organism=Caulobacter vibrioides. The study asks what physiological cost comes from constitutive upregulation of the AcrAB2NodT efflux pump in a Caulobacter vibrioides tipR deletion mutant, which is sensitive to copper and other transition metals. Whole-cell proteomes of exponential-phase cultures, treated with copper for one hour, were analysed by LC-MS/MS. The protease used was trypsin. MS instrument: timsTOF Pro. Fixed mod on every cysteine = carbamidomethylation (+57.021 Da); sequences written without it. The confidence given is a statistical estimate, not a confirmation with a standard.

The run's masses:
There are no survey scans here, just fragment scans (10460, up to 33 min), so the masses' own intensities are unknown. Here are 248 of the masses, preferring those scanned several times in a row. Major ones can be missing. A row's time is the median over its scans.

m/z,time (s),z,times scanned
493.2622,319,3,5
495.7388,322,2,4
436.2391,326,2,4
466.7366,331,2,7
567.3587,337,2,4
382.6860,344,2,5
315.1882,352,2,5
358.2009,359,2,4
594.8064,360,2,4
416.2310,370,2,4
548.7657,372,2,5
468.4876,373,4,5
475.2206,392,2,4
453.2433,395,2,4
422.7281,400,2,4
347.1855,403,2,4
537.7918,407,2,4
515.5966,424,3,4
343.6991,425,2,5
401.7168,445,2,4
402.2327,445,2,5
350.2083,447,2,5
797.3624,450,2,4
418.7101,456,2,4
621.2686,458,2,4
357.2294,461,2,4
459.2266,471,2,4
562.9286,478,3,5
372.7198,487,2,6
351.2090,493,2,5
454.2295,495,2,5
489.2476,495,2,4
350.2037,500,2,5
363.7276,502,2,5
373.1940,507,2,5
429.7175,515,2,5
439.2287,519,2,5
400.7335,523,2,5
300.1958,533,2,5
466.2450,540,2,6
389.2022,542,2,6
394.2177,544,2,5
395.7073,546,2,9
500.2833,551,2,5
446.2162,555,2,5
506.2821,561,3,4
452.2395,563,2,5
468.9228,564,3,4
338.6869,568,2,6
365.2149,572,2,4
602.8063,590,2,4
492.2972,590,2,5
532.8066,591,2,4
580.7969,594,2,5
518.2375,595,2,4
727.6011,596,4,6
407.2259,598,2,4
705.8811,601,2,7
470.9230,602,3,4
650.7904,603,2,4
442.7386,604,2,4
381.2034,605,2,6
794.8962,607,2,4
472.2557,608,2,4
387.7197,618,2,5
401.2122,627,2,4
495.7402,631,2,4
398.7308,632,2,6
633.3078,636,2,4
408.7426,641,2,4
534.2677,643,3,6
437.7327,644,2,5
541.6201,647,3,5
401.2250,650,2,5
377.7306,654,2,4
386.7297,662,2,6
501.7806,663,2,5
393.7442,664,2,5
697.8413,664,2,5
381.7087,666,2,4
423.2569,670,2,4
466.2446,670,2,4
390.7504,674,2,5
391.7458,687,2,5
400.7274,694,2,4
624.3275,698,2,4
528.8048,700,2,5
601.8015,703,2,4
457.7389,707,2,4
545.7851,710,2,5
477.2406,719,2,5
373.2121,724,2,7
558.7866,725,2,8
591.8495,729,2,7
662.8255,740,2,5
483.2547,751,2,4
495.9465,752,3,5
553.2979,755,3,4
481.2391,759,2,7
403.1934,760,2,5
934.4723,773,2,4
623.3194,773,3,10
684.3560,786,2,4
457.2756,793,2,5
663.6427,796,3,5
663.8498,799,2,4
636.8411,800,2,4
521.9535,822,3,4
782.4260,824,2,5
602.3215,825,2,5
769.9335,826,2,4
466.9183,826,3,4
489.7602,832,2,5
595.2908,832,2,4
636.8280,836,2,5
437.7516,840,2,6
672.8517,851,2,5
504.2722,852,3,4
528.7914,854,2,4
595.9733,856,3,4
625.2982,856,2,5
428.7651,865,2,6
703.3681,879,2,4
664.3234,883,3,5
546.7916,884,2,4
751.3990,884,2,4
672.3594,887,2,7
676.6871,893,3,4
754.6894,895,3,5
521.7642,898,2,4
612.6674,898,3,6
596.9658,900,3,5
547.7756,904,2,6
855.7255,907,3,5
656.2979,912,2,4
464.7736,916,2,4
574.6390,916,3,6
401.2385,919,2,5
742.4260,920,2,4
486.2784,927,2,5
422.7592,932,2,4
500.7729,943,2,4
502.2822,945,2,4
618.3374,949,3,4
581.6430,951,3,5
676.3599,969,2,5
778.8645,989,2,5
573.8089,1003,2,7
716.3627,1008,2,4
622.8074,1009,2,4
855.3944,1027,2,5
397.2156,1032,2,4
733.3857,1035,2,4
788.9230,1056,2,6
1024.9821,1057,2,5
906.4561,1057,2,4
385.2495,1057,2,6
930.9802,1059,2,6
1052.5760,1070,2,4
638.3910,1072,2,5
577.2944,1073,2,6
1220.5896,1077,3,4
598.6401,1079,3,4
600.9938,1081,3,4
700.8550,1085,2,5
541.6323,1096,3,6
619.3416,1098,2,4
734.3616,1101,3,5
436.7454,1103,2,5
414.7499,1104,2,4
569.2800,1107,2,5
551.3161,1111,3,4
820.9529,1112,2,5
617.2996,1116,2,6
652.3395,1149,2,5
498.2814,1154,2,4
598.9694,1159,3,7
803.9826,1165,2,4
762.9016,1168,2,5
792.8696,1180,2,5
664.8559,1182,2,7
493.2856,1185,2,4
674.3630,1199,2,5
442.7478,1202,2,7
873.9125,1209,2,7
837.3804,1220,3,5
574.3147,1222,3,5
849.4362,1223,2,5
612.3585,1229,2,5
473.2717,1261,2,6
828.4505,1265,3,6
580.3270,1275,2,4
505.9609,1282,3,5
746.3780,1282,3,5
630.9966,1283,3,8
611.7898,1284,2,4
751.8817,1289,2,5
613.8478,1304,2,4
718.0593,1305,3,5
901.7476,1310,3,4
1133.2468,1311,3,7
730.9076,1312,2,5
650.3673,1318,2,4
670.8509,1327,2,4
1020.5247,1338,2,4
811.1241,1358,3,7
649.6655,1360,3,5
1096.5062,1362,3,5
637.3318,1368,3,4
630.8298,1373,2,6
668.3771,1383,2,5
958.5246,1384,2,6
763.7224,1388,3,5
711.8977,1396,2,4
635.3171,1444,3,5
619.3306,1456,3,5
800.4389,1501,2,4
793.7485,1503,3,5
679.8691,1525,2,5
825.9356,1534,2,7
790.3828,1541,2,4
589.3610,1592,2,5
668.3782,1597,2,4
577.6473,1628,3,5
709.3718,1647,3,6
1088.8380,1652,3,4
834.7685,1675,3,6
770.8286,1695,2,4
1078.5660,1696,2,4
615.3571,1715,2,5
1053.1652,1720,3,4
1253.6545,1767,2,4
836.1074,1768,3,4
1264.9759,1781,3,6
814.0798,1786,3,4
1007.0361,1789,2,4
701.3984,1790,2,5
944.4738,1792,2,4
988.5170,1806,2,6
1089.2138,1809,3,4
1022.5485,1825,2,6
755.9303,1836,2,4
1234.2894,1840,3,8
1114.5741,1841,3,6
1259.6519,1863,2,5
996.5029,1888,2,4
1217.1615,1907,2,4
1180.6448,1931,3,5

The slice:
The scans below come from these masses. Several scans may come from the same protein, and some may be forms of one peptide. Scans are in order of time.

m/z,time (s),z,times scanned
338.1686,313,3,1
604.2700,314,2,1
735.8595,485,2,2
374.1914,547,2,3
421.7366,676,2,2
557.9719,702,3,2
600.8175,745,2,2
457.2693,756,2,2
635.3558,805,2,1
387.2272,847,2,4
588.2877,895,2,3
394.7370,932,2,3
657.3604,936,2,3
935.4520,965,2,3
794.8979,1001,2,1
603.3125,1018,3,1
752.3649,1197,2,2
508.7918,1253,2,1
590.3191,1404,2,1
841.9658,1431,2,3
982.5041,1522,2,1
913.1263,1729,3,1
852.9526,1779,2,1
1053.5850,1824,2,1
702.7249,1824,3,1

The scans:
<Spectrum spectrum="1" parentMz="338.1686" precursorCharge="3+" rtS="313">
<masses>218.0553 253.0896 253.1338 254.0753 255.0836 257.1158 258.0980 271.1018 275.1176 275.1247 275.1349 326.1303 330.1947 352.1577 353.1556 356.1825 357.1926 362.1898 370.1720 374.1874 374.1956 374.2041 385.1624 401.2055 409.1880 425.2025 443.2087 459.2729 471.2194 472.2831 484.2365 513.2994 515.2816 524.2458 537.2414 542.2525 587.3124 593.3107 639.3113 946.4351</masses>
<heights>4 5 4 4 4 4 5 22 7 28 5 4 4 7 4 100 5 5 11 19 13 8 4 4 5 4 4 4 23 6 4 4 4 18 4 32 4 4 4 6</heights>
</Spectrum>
Proposed sequence: HHVPATVDH
Confidence: 0.99
Peak identities: 356.1825: b3-H2O | 542.2525: y5 | 275.1247: b2 | 471.2194: y4 | 271.1018: y2 | 524.2458: y5-H2O | 374.1956: b3 | 370.1720: y3 | 352.1577: y3-H2O | 253.0896: y2-H2O | 639.3113: y6 | 484.2365: internal-PATVD | 257.1158: b2-H2O

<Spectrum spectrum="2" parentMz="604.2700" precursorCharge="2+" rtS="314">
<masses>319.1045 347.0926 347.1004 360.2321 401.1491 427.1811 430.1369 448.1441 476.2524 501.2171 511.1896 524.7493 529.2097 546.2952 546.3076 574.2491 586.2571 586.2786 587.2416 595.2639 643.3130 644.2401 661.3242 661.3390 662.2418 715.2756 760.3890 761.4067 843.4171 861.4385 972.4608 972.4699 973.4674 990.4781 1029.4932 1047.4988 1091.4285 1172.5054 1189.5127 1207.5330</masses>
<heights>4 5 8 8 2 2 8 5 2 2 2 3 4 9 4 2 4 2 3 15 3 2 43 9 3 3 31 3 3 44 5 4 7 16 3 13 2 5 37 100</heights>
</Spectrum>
Proposed sequence: CGETVDADGKR
Confidence: 0.99
Peak identities: 1207.5330: precursor | 861.4385: y8 | 661.3242: y6 | 760.3890: y7 | 990.4781: y9 | 595.2639: precursor-H2O²⁺ | 1047.4988: y10 | 546.2952: y5 | 430.1369: b4-H2O | 360.2321: y3 | 347.1004: b3 | 448.1441: b4 | 972.4699: y9-H2O | 319.1045: a3 | 529.2097: b5-H2O | 843.4171: y8-H2O | 715.2756: b7-H2O | 643.3130: y6-H2O | 1029.4932: y10-H2O | 662.2418: b6

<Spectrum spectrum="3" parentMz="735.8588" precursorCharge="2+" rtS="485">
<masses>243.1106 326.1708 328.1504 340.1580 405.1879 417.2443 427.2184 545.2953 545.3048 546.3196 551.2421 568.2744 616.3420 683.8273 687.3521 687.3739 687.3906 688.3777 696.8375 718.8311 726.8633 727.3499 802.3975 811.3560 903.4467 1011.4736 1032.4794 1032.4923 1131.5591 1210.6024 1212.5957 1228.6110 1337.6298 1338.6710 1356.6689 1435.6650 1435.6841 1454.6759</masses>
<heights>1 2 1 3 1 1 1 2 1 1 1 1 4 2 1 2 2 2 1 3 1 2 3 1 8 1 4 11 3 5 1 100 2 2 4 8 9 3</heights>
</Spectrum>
Proposed sequence: NQPVETDAAQQAAK
Confidence: 0.99
Peak identities: 1228.6110: y12 | 1032.4923: y10 | 903.4467: y9 | 1210.6024: y12-H2O | 616.3420: y6 | 1356.6689: y13 | 802.3975: y8 | 340.1580: b3 | 1131.5591: y11 | 1338.6710: y13-H2O | 727.3499: precursor-NH3²⁺ | 687.3739: y7 | 326.1708: internal-PVE | 568.2744: b5 | 545.3048: y5 | 427.2184: internal-PVET | 417.2443: y4 | 551.2421: b5-NH3 | 243.1106: b2 | 726.8633: precursor-H2O²⁺

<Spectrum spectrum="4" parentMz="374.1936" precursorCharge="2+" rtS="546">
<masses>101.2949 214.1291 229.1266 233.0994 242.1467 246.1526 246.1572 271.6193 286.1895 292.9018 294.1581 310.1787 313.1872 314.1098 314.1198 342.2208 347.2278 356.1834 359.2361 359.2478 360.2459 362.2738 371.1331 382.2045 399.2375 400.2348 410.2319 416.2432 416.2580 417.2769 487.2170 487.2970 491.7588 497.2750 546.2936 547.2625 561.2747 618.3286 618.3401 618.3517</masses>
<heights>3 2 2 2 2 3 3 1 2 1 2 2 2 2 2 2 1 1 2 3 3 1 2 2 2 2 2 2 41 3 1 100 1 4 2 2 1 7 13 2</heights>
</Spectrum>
Proposed sequence: EMAGLAR
Confidence: 0.99
Peak identities: 487.2970: y5 | 416.2580: y4 | 618.3401: y6 | 246.1572: y2 | 371.1331: b4-H2O | 313.1872: internal-AGLA | 399.2375: y4-NH3 | 314.1198: b3-H2O | 359.2361: y3 | 233.0994: a2 | 242.1467: internal-AGL | 229.1266: y2-NH3

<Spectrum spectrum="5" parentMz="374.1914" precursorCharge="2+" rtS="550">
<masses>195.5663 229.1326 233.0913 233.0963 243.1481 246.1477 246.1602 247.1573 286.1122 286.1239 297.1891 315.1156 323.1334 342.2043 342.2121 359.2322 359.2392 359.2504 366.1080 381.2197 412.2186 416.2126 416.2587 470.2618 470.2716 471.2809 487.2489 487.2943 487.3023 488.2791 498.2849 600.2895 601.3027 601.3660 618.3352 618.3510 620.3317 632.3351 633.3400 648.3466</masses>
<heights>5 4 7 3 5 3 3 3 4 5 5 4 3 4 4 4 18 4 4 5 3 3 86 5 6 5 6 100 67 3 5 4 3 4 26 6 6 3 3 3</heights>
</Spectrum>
Same precursor as scan 4 and at about the same time. Shared peaks include scan 4's y2, y3, y4, y5 and y6.
Proposed sequence: EMAGLAR
Confidence: 0.99
Peak identities: 416.2587: y4 | 487.3023: y5 | 618.3352: y6 | 359.2392: y3 | 470.2716: y5-NH3 | 229.1326: y2-NH3 | 342.2121: y3-NH3 | 233.0963: a2 | 601.3027: y6-NH3 | 246.1602: y2

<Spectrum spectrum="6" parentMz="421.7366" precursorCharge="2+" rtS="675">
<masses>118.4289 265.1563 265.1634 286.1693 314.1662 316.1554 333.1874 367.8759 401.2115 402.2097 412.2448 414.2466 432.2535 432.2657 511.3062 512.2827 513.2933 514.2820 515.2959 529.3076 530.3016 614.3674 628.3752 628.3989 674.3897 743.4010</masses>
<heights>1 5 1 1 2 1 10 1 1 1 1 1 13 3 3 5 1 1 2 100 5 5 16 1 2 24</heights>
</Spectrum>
Proposed sequence: VDVPVSAR
Confidence: 0.99
Peak identities: 529.3076: y5 | 743.4010: y7 | 628.3752: y6 | 432.2535: y4 | 333.1874: y3 | 265.1563: y5²⁺ | 512.2827: y5-NH3 | 314.1662: b3 | 316.1554: y3-NH3 | 414.2466: y4-H2O

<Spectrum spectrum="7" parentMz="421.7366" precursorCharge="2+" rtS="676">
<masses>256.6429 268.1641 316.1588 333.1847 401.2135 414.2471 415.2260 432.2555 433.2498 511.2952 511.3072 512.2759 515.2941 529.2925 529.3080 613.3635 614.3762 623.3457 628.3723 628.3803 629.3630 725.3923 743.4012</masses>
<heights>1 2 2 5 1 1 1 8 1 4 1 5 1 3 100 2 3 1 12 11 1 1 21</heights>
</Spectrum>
Same precursor as scan 6 and at about the same time. Recurring here: that scan's y3, y4, y5, y6 and y7.
Proposed sequence: VDVPVSAR
Confidence: 0.99
Peak identities: 529.3080: y5 | 743.4012: y7 | 628.3803: y6 | 432.2555: y4 | 333.1847: y3 | 512.2759: y5-NH3 | 511.2952: y5-H2O | 316.1588: y3-NH3 | 725.3923: y7-H2O | 414.2471: y4-H2O | 256.6429: y5-NH3²⁺ | 415.2260: y4-NH3

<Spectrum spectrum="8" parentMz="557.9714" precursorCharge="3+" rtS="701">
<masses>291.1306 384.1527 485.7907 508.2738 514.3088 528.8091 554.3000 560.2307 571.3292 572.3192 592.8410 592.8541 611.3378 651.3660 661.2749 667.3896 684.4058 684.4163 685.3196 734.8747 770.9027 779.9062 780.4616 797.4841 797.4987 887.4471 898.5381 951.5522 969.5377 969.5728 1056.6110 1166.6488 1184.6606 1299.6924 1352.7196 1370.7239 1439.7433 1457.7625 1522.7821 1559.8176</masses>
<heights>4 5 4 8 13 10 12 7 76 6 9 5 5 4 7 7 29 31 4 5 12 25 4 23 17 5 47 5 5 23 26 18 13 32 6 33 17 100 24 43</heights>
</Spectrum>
Proposed sequence: ITSADQSATLIGNKPR
Confidence: 0.99
Peak identities: 1457.7625: y14 | 571.3292: y5 | 898.5381: y8 | 1370.7239: y13 | 1299.6924: y12 | 684.4163: y6 | 1056.6110: y10 | 779.9062: y15²⁺ | 969.5728: y9 | 1166.6488: y11-H2O | 797.4987: y7 | 1439.7433: y14-H2O | 514.3088: y4 | 1184.6606: y11 | 770.9027: y15-H2O²⁺ | 554.3000: y5-NH3 | 528.8091: y10²⁺ | 592.8410: y11²⁺ | 667.3896: y6-NH3 | 1352.7196: y13-H2O | 951.5522: y9-H2O | 685.3196: b7-H2O | 780.4616: y7-NH3

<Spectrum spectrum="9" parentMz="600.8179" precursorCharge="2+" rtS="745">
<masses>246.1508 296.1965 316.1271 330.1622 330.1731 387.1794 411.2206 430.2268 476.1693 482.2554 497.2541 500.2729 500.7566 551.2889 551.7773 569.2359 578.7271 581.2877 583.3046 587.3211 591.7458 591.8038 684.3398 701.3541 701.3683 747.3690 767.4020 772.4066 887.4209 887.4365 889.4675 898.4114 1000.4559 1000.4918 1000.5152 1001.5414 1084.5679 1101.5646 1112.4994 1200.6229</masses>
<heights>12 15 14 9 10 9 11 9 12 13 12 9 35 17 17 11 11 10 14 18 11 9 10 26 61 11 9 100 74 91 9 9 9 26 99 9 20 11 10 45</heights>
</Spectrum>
Proposed sequence: VTLDANNNIAR
Confidence: 0.99
Peak identities: 772.4066: y7 | 1000.5152: y9 | 887.4365: y8 | 701.3683: y6 | 500.7566: y9²⁺ | 587.3211: y5 | 551.2889: y10²⁺ | 296.1965: b3-H2O | 482.2554: b5-H2O | 1101.5646: y10 | 411.2206: b4-H2O | 684.3398: y6-NH3 | 500.2729: b5 | 591.8038: precursor-H2O²⁺

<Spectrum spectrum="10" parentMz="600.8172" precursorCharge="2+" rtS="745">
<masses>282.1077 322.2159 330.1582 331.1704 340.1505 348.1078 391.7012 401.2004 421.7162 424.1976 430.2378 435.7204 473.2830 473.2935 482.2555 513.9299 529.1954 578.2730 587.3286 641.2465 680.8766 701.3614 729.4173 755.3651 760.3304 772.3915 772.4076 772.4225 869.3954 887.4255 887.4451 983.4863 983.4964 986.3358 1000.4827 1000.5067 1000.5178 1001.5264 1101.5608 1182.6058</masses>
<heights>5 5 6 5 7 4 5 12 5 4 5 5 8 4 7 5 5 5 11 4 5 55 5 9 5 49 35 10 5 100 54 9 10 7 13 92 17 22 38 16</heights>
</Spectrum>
The same precursor as scan 9 and at about the same time. Recurring here: that scan's y5, y6, y7, y8, y9 and y10.
Proposed sequence: VTLDANNNIAR
Confidence: 0.99
Peak identities: 887.4255: y8 | 701.3614: y6 | 1101.5608: y10 | 772.4076: y7 | 1001.5264: y9 13C | 1000.5178: y9 | 401.2004: internal-TLDA | 587.3286: y5 | 983.4863: y9-NH3 | 755.3651: y7-NH3 | 473.2830: y4 | 482.2555: b5-H2O

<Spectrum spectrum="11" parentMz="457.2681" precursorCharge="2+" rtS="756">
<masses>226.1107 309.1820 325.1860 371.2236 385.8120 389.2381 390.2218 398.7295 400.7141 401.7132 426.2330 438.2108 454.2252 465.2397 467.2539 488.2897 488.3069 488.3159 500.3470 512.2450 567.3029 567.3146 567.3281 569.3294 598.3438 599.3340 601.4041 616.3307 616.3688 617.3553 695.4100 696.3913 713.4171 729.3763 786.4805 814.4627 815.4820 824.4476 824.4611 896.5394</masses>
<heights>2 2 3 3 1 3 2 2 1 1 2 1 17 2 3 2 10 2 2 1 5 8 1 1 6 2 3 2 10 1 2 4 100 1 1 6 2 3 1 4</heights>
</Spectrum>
Proposed sequence: VTPQVELK
Confidence: 0.99
Peak identities: 713.4171: y6 | 454.2252: internal-PQVE | 488.3069: y4 | 616.3688: y5 | 567.3146: internal-PQVEL | 814.4627: y7 | 696.3913: y6-NH3 | 325.1860: internal-PQV | 389.2381: y3 | 371.2236: y3-H2O | 695.4100: y6-H2O | 599.3340: y5-NH3 | 398.7295: y7-H2O²⁺ | 426.2330: b4

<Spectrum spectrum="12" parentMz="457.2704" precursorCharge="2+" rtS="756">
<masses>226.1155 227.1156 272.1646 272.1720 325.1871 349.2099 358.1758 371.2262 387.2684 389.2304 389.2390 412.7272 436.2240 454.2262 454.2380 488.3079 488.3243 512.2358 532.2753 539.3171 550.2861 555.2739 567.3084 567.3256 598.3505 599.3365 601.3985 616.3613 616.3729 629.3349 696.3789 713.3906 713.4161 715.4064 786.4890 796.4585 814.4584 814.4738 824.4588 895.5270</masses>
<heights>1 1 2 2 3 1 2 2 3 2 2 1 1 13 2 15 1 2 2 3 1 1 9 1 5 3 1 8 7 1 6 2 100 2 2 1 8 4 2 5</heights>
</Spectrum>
The same precursor as scan 11 and at about the same time. Recurring here: that scan's y3, y4, y5, y6 and y7.
Proposed sequence: VTPQVELK
Confidence: 0.99
Peak identities: 713.4161: y6 | 488.3079: y4 | 454.2262: internal-PQVE | 616.3613: y5 | 696.3789: y6-NH3 | 598.3505: y5-H2O | 814.4738: y7 | 599.3365: y5-NH3 | 325.1871: internal-PQV | 371.2262: y3-H2O | 389.2390: y3 | 796.4585: y7-H2O

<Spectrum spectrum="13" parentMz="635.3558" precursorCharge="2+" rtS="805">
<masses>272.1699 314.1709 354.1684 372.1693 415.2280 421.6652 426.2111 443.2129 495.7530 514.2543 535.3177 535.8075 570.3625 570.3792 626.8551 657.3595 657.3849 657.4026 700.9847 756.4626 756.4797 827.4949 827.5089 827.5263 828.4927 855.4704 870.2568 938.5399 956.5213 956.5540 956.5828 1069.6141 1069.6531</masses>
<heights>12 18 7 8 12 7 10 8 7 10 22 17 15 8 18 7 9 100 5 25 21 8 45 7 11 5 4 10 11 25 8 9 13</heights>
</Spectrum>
Proposed sequence: AELEAVSGIKPR
Confidence: 0.99
Peak identities: 657.4026: y6 | 827.5089: y8 | 956.5540: y9 | 535.3177: y10²⁺ | 756.4797: y7 | 314.1709: b3 | 626.8551: precursor-NH3²⁺ | 1069.6531: y10 | 272.1699: y2 | 938.5399: y9-H2O | 514.2543: b5 | 570.3792: y5 | 443.2129: b4

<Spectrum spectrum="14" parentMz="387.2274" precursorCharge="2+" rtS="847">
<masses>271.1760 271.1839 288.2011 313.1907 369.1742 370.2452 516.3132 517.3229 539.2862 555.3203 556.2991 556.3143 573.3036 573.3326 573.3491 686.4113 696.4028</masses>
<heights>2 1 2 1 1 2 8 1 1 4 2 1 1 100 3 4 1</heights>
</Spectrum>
Proposed sequence: SLGEVLR
Confidence: 0.65
Also possible: SLGDLLR (prob. 0.35)
The evidence is split between these peptides.
Peak identities for the leading candidate: 573.3326: y5 | 516.3132: y4 | 555.3203: y5-H2O | 686.4113: y6 | 271.1760: y2-NH3 | 370.2452: y3-NH3 | 288.2011: y2 | 556.3143: y5-NH3 | 369.1742: b4-H2O

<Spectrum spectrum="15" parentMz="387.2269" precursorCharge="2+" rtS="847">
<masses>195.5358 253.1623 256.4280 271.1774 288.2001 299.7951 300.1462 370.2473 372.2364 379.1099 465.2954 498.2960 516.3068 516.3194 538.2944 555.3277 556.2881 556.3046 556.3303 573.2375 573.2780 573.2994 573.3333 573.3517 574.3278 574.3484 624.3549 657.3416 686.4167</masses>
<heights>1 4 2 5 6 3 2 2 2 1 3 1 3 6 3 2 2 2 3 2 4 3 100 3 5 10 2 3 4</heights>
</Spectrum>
Proposed sequence: SLGDLLR
Confidence: 0.45
Also possible: SLGEVLR (prob. 0.35)
The evidence is split between these peptides.
Peak identities for the leading candidate: 573.3333: y5 | 516.3194: y4 | 288.2001: y2 | 271.1774: y2-NH3 | 686.4167: y6 | 556.3046: y5-NH3 | 555.3277: y5-H2O | 498.2960: y4-H2O

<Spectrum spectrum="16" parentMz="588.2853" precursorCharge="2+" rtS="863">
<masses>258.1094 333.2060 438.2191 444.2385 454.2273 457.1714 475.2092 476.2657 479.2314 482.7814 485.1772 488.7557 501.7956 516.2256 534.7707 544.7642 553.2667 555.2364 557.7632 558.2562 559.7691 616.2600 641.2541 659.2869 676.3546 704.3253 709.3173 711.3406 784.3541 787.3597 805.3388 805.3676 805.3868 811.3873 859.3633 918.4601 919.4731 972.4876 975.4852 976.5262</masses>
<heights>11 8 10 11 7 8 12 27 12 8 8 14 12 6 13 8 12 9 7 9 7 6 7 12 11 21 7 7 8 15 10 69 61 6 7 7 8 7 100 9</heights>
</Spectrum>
Proposed sequence: AEGLTDNAAWK
Confidence: 0.85
Peak identities: 975.4852: y9 | 805.3868: y7 | 704.3253: y6 | 787.3597: y7-H2O | 258.1094: b3 | 918.4601: y8 | 454.2273: b5-H2O

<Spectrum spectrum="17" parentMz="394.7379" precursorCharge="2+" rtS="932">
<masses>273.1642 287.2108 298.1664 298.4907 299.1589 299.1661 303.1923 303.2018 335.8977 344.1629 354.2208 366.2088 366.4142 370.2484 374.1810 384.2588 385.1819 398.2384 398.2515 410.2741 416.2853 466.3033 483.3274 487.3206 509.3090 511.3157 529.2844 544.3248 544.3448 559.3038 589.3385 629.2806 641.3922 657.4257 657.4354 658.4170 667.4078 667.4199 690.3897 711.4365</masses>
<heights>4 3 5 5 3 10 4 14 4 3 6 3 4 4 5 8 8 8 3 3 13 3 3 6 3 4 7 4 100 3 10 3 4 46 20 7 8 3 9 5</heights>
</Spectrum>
Proposed sequence: MLGAIGVK
Confidence: 0.99
Peak identities: 544.3448: y6 | 657.4257: y7 | 303.2018: y3 | 416.2853: y4 | 487.3206: y5

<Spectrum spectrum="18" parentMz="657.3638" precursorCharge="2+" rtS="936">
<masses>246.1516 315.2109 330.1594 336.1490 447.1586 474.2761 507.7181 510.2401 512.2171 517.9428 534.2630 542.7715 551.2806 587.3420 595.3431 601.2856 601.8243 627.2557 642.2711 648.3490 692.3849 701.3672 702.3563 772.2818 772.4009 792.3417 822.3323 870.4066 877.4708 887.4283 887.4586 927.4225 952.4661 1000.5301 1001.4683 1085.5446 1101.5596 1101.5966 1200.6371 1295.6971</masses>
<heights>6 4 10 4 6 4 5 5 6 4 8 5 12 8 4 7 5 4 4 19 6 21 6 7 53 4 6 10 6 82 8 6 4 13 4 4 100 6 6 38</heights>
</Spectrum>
Compared with scan 9, the neutral mass is about 113.09 Da heavier. The peaks in common include that scan's y6, y7, y8, y9, y10 and y10²⁺.
Proposed sequence: IVTLDANNNIAR
Confidence: 0.99
Peak identities: 1101.5596: y10 | 887.4283: y8 | 772.4009: y7 | 701.3672: y6 | 648.3490: precursor-H2O²⁺ | 1000.5301: y9 | 551.2806: y10²⁺ | 870.4066: y8-NH3 | 246.1516: y2 | 1200.6371: y11 | 542.7715: y10-NH3²⁺ | 595.3431: b6-H2O

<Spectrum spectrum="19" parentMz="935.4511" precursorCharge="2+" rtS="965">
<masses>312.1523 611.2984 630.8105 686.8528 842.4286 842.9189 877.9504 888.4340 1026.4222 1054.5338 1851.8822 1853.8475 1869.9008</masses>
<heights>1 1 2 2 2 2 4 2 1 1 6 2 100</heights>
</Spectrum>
Proposed sequence: DAPVDLPHHAGELDVER
Confidence: 0.90
Peak identities: 1869.9008: precursor | 877.9504: y16²⁺ | 842.4286: y15²⁺ | 686.8528: y12²⁺ | 888.4340: y8 | 611.2984: b6

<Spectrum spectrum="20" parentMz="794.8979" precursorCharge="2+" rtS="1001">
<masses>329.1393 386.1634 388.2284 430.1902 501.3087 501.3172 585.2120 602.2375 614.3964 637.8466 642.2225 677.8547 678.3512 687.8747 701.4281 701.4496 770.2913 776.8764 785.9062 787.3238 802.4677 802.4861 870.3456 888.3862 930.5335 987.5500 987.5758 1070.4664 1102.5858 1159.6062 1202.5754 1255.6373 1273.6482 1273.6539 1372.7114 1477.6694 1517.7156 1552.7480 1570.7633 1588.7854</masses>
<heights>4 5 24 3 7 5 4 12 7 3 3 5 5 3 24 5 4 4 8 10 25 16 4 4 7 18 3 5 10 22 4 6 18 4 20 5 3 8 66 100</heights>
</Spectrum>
Proposed sequence: TDVNGDGQTSLINVR
Confidence: 0.99
Peak identities: 1588.7854: precursor | 388.2284: y3 | 701.4281: y6 | 1159.6062: y11 | 1372.7114: y13 | 1273.6482: y12 | 987.5500: y9 | 802.4861: y7 | 602.2375: b6 | 787.3238: b8 | 1102.5858: y10 | 785.9062: precursor-H2O²⁺ | 614.3964: y5 | 930.5335: y8 | 1255.6373: y12-H2O | 678.3512: y13-NH3²⁺ | 501.3172: y4 | 386.1634: internal-DVNG | 1070.4664: b11-H2O | 677.8547: y13-H2O²⁺ | 770.2913: b8-NH3 | 888.3862: b9 | 585.2120: b6-NH3 | 870.3456: b9-H2O | 430.1902: b4

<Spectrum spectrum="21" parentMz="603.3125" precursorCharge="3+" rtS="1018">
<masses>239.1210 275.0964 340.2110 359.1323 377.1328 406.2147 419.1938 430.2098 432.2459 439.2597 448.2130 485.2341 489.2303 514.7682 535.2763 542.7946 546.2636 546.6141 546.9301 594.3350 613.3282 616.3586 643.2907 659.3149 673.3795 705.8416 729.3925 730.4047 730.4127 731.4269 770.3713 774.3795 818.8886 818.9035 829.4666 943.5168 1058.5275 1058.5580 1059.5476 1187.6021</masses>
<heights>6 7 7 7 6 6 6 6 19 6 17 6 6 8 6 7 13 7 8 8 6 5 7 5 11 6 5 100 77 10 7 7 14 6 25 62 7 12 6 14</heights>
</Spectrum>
Proposed sequence: no reliable match

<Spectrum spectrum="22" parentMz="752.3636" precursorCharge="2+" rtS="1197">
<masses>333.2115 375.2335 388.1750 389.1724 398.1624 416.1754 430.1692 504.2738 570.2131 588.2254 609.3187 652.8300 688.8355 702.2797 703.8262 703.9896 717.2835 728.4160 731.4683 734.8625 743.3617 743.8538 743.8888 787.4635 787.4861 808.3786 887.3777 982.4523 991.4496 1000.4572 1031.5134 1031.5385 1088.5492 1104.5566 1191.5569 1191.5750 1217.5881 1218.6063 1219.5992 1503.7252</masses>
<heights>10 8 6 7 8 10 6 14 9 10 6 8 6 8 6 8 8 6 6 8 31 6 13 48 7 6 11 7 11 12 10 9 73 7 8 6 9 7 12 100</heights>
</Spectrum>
Proposed sequence: AGSAEGDEGLLELSR
Confidence: 0.99
Peak identities: 1503.7252: precursor | 1088.5492: y10 | 787.4635: y7 | 743.3617: precursor-H2O²⁺ | 504.2738: y4 | 1000.4572: b11 | 887.3777: b10 | 588.2254: b7 | 416.1754: b5 | 1217.5881: y11 | 1031.5385: y9 | 570.2131: b7-H2O | 375.2335: y3 | 398.1624: b5-H2O | 982.4523: b11-H2O | 743.8538: precursor-NH3²⁺

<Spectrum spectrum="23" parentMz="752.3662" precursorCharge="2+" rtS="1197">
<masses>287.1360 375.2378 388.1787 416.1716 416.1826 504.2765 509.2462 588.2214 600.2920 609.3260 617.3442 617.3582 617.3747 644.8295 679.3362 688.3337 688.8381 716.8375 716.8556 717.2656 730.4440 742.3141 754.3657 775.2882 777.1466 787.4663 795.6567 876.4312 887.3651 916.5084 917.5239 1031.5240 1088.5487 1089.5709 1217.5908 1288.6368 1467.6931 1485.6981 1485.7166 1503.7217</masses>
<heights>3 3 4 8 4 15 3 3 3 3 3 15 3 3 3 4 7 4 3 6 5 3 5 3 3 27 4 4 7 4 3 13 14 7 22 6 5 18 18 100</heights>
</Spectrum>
Same precursor as scan 22 and at about the same time. Recurring here: scan 22's b7, b10, y3, y4, y7, y9, y10 and y11.
Proposed sequence: AGSAEGDEGLLELSR
Confidence: 0.99
Peak identities: 1503.7217: precursor | 787.4663: y7 | 1217.5908: y11 | 504.2765: y4 | 617.3582: y5 | 1088.5487: y10 | 1031.5240: y9 | 887.3651: b10 | 1288.6368: y12 | 717.2656: b8 | 730.4440: y6 | 388.1787: a5 | 916.5084: y8 | 688.3337: y13²⁺ | 416.1826: b5 | 600.2920: y11-H2O²⁺ | 375.2378: y3 | 716.8556: y14²⁺ | 588.2214: b7 | 679.3362: y13-H2O²⁺ | 287.1360: b4 | 644.8295: y12²⁺

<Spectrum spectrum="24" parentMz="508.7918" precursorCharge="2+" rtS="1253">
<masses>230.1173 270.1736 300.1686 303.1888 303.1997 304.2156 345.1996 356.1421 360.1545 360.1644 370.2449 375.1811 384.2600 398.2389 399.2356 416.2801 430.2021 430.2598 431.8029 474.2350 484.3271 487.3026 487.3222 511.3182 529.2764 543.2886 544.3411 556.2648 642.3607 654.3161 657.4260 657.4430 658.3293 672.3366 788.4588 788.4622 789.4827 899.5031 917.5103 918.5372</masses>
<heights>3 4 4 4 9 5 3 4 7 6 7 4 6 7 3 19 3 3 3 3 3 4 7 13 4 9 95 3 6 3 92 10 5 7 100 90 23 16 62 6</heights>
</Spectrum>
Relative to scan 17, this peptide measures about 228.11 Da heavier. Recurring here: scan 17's y3, y4, y5, y6 and y7.
Proposed sequence: VEMLGAIGVK
Confidence: 0.99
Peak identities: 544.3411: y6 | 657.4260: y7 | 788.4622: y8 | 917.5103: y9 | 416.2801: y4 | 899.5031: y9-H2O | 303.1997: y3 | 360.1545: b3 | 487.3222: y5

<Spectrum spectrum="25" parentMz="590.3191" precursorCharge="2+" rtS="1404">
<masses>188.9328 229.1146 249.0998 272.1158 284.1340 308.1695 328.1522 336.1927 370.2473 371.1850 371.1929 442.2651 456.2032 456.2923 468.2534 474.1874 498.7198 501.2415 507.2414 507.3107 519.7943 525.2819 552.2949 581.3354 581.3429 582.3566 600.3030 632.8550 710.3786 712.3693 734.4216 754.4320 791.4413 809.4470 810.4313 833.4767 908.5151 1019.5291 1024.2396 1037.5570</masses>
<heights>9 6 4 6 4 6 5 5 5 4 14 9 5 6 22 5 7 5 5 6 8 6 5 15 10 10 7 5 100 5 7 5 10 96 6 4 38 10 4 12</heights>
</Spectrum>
Proposed sequence: AAEVVEILAAHG
Confidence: 0.99
Peak identities: 710.3786: y7 | 809.4470: y8 | 908.5151: y9 | 468.2534: y5 | 371.1929: b4 | 1037.5570: y10 | 791.4413: y8-H2O | 581.3429: y6 | 284.1340: y3

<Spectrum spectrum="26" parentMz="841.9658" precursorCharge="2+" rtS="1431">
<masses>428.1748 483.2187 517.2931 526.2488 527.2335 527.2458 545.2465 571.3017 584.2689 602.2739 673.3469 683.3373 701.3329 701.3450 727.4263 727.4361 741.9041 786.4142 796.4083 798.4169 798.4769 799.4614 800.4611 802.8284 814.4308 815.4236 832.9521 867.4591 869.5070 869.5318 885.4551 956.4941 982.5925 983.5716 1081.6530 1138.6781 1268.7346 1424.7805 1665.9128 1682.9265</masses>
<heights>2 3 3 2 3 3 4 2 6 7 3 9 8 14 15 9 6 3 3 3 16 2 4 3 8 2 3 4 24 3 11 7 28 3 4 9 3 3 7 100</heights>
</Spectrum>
Proposed sequence: VTGTGEGVIAAPLEAVAK
Confidence: 0.90
Peak identities: 1682.9265: precursor | 982.5925: y10 | 869.5070: y9 | 798.4769: y8 | 701.3450: b8 | 885.4551: b10 | 683.3373: b8-H2O | 1138.6781: y12 | 727.4361: y7 | 814.4308: b9 | 602.2739: b7 | 956.4941: b11 | 741.9041: y16²⁺ | 584.2689: b7-H2O | 867.4591: b10-H2O | 545.2465: b6 | 1081.6530: y11 | 673.3469: a8 | 527.2458: b6-H2O | 796.4083: b9-H2O | 832.9521: precursor-H2O²⁺ | 517.2931: y5

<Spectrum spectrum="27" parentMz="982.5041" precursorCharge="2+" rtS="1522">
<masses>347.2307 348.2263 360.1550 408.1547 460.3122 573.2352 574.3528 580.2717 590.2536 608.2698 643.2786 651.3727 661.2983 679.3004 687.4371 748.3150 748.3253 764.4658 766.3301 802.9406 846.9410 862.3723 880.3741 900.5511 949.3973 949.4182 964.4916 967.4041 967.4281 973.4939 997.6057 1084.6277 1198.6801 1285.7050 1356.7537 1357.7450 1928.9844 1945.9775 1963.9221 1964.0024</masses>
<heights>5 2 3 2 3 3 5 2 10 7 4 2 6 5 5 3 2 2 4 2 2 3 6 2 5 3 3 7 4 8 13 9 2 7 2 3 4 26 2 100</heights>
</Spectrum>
Proposed sequence: GGSASTFASNSPGGVINLLSK
Confidence: 0.50
Also possible: GGSASTFASNSPGGVINLISK (prob. 0.50)
These differ only by I and L, which have the same mass.
Peak identities for the leading candidate: 1964.0024: precursor | 997.6057: y10 | 590.2536: b7-H2O | 1084.6277: y11 | 973.4939: precursor-H2O²⁺ | 608.2698: b7 | 967.4041: b11 | 1285.7050: y13 | 661.2983: b8-H2O | 880.3741: b10 | 679.3004: b8 | 949.3973: b11-H2O | 574.3528: y5 | 687.4371: y6 | 347.2307: y3 | 766.3301: b9 | 862.3723: b10-H2O | 460.3122: y4 | 360.1550: b5 | 1198.6801: y12 | 900.5511: y9 | 580.2717: a7 | 748.3253: b9-H2O | 1356.7537: y14 | 802.9406: y16²⁺

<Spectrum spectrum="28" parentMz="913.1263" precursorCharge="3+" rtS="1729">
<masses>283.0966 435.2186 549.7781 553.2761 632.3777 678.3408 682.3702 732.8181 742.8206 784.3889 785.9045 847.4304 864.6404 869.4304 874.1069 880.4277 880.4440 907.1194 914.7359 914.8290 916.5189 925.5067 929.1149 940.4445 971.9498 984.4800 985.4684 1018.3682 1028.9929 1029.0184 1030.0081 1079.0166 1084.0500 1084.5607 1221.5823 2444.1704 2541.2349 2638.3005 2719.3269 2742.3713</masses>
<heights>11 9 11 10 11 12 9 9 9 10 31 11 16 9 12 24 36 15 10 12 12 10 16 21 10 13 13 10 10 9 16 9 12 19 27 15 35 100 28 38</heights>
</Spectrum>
Proposed sequence: VPVGTEVLEEDKETLIADLDHAGMR
Confidence: 0.90
Peak identities: 2638.3005: y24 | 2541.2349: y23 | 1221.5823: y22²⁺ | 1084.5607: b20²⁺ 13C | 907.1194: precursor-H2O³⁺ | 985.4684: y9 | 1084.0500: b20²⁺ | 549.7781: y10²⁺ | 971.9498: y17²⁺ | 682.3702: b7

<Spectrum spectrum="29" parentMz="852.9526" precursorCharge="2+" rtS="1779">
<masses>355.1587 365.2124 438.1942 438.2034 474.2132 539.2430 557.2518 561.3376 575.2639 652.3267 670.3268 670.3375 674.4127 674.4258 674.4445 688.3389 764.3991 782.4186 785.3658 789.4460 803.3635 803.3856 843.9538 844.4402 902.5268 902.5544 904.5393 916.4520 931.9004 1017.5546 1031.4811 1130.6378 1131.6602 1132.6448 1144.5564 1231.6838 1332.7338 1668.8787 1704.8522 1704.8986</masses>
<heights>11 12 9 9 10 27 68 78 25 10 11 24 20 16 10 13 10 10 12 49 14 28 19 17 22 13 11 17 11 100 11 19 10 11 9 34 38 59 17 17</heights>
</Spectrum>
Proposed sequence: AATETTLDIDIPVFAK
Confidence: 0.99
Peak identities: 1017.5546: y9 | 561.3376: y5 | 557.2518: b6-H2O | 789.4460: y7 | 1332.7338: y12 | 1231.6838: y11 | 803.3856: b8 | 575.2639: b6 | 670.3375: b7-H2O | 902.5268: y8 | 843.9538: precursor-H2O²⁺ | 1130.6378: y10 | 1704.8986: precursor | 916.4520: b9 | 844.4402: precursor-NH3²⁺ | 674.4258: y6 | 688.3389: b7 | 365.2124: y3 | 785.3658: b8-H2O | 1031.4811: b10 | 355.1587: b4-H2O | 474.2132: b5 | 1144.5564: b11

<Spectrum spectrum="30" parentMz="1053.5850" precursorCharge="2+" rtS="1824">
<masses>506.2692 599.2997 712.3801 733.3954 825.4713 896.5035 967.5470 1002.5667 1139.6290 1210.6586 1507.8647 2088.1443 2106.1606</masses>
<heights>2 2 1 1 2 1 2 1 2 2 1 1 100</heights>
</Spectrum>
Proposed sequence: AAEVVEILAAHGVIAGVPFSR
Confidence: 0.90
Peak identities: 2106.1606: precursor | 825.4713: b8 | 599.2997: b6 | 1210.6586: y12 | 506.2692: y4 | 967.5470: b10 | 1139.6290: y11 | 1507.8647: y15 | 733.3954: y7 | 712.3801: b7 | 896.5035: b9 | 1002.5667: y10

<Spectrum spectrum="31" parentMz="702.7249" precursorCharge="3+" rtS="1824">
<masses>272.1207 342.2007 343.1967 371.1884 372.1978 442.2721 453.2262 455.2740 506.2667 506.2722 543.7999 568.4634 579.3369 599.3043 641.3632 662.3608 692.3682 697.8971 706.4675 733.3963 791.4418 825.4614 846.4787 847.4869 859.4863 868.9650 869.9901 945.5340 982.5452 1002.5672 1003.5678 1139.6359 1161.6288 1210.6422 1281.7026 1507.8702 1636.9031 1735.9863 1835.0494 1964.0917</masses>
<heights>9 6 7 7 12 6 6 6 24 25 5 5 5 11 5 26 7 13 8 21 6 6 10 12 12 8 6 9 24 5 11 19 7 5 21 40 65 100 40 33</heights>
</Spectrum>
Same neutral mass as scan 30, at another charge and at about the same time. Shared peaks include that scan's b6, b8, y4, y7, y10, y11 and y15.
Proposed sequence: AAEVVEILAAHGVIAGVPFSR
Confidence: 0.99
Peak identities: 1735.9863: y17 | 1636.9031: y16 | 1507.8702: y15 | 1835.0494: y18 | 1964.0917: y19 | 662.3608: y6 | 506.2722: y4 | 982.5452: y19²⁺ | 1281.7026: y13 | 733.3963: y7 | 1139.6359: y11 | 697.8971: y14²⁺ | 859.4863: y17-H2O²⁺ | 599.3043: b6 | 846.4787: y8 | 945.5340: y9 | 272.1207: b3 | 371.1884: b4 | 343.1967: a4 | 1161.6288: b12 | 825.4614: b8 | 342.2007: internal-VEI | 1002.5672: y10 | 641.3632: y13²⁺ | 543.7999: b11-H2O²⁺

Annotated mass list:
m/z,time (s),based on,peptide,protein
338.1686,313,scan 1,HHVPATVDH,gcvPA
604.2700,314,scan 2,CGETVDADGKR,gcvPA
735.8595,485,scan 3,NQPVETDAAQQAAK,Uncharacterized protein (A0A258DA20)
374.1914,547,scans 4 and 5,EMAGLAR,gcvPA
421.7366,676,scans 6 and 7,VDVPVSAR,gcvPA
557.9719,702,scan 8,ITSADQSATLIGNKPR,TonB-dependent receptor (Q9A3Q6)
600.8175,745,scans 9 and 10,VTLDANNNIAR,TonB-dependent receptor (Q9A3Q6)
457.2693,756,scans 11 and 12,VTPQVELK,TonB-dependent receptor (Q9A3Q6)
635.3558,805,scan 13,AELEAVSGIKPR,obg
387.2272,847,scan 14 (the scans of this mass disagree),SLGEVLR (uncertain),"TonB-dependent receptor (Q9A3Q6), if the peptide is right"
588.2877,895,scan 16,AEGLTDNAAWK,hisS
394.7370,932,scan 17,MLGAIGVK,gcvPA
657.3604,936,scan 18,IVTLDANNNIAR,TonB-dependent receptor (Q9A3Q6)
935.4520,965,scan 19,DAPVDLPHHAGELDVER,gcvPA
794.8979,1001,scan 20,TDVNGDGQTSLINVR,TonB-dependent receptor (Q9A3Q6)
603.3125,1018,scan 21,unknown,-
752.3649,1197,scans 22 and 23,AGSAEGDEGLLELSR,hisS
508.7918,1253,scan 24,VEMLGAIGVK,gcvPA
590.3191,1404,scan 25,AAEVVEILAAHG,gcvPA
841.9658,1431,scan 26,VTGTGEGVIAAPLEAVAK,Competence/damage-inducible protein A (A0A290MV74)
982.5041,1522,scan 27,GGSASTFASNSPGGVINLLSK (I or L uncertain),TonB-dependent receptor (Q9A3Q6)
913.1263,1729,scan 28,VPVGTEVLEEDKETLIADLDHAGMR,obg
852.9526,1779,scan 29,AATETTLDIDIPVFAK,gcvPA
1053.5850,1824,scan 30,AAEVVEILAAHGVIAGVPFSR,gcvPA
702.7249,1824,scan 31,AAEVVEILAAHGVIAGVPFSR,gcvPA

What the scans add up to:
- Scans 1, 2, 4, 5, 6, 7, 17, 19, 24, 25, 29, 30 and 31: 10 peptides of Probable glycine dehydrogenase (decarboxylating) subunit 1 (gcvPA, Q9A353). These scans cover residues 12-21, 28-35, 37-60, 79-87, 293-303, 391-411 and 425-440 of its 448 residues.
- Scans 8, 9, 10, 11, 12, 18, 20 and 27: 6 peptides of TonB-dependent receptor (CC_3146, Q9A3Q6). These scans cover residues 158-178, 303-314, 460-474, 717-732 and 741-748 of its 837 residues. Scan 14 may belong here too.
- Scans 13 and 28: 2 peptides of GTPase Obg (obg, P0CB41). These scans cover residues 90-114 and 295-306 of its 354 residues.
- Scans 16, 22 and 23: 2 peptides of Histidine--tRNA ligase (hisS, Q9A2P3). These scans cover residues 268-282 and 461-471 of its 495 residues.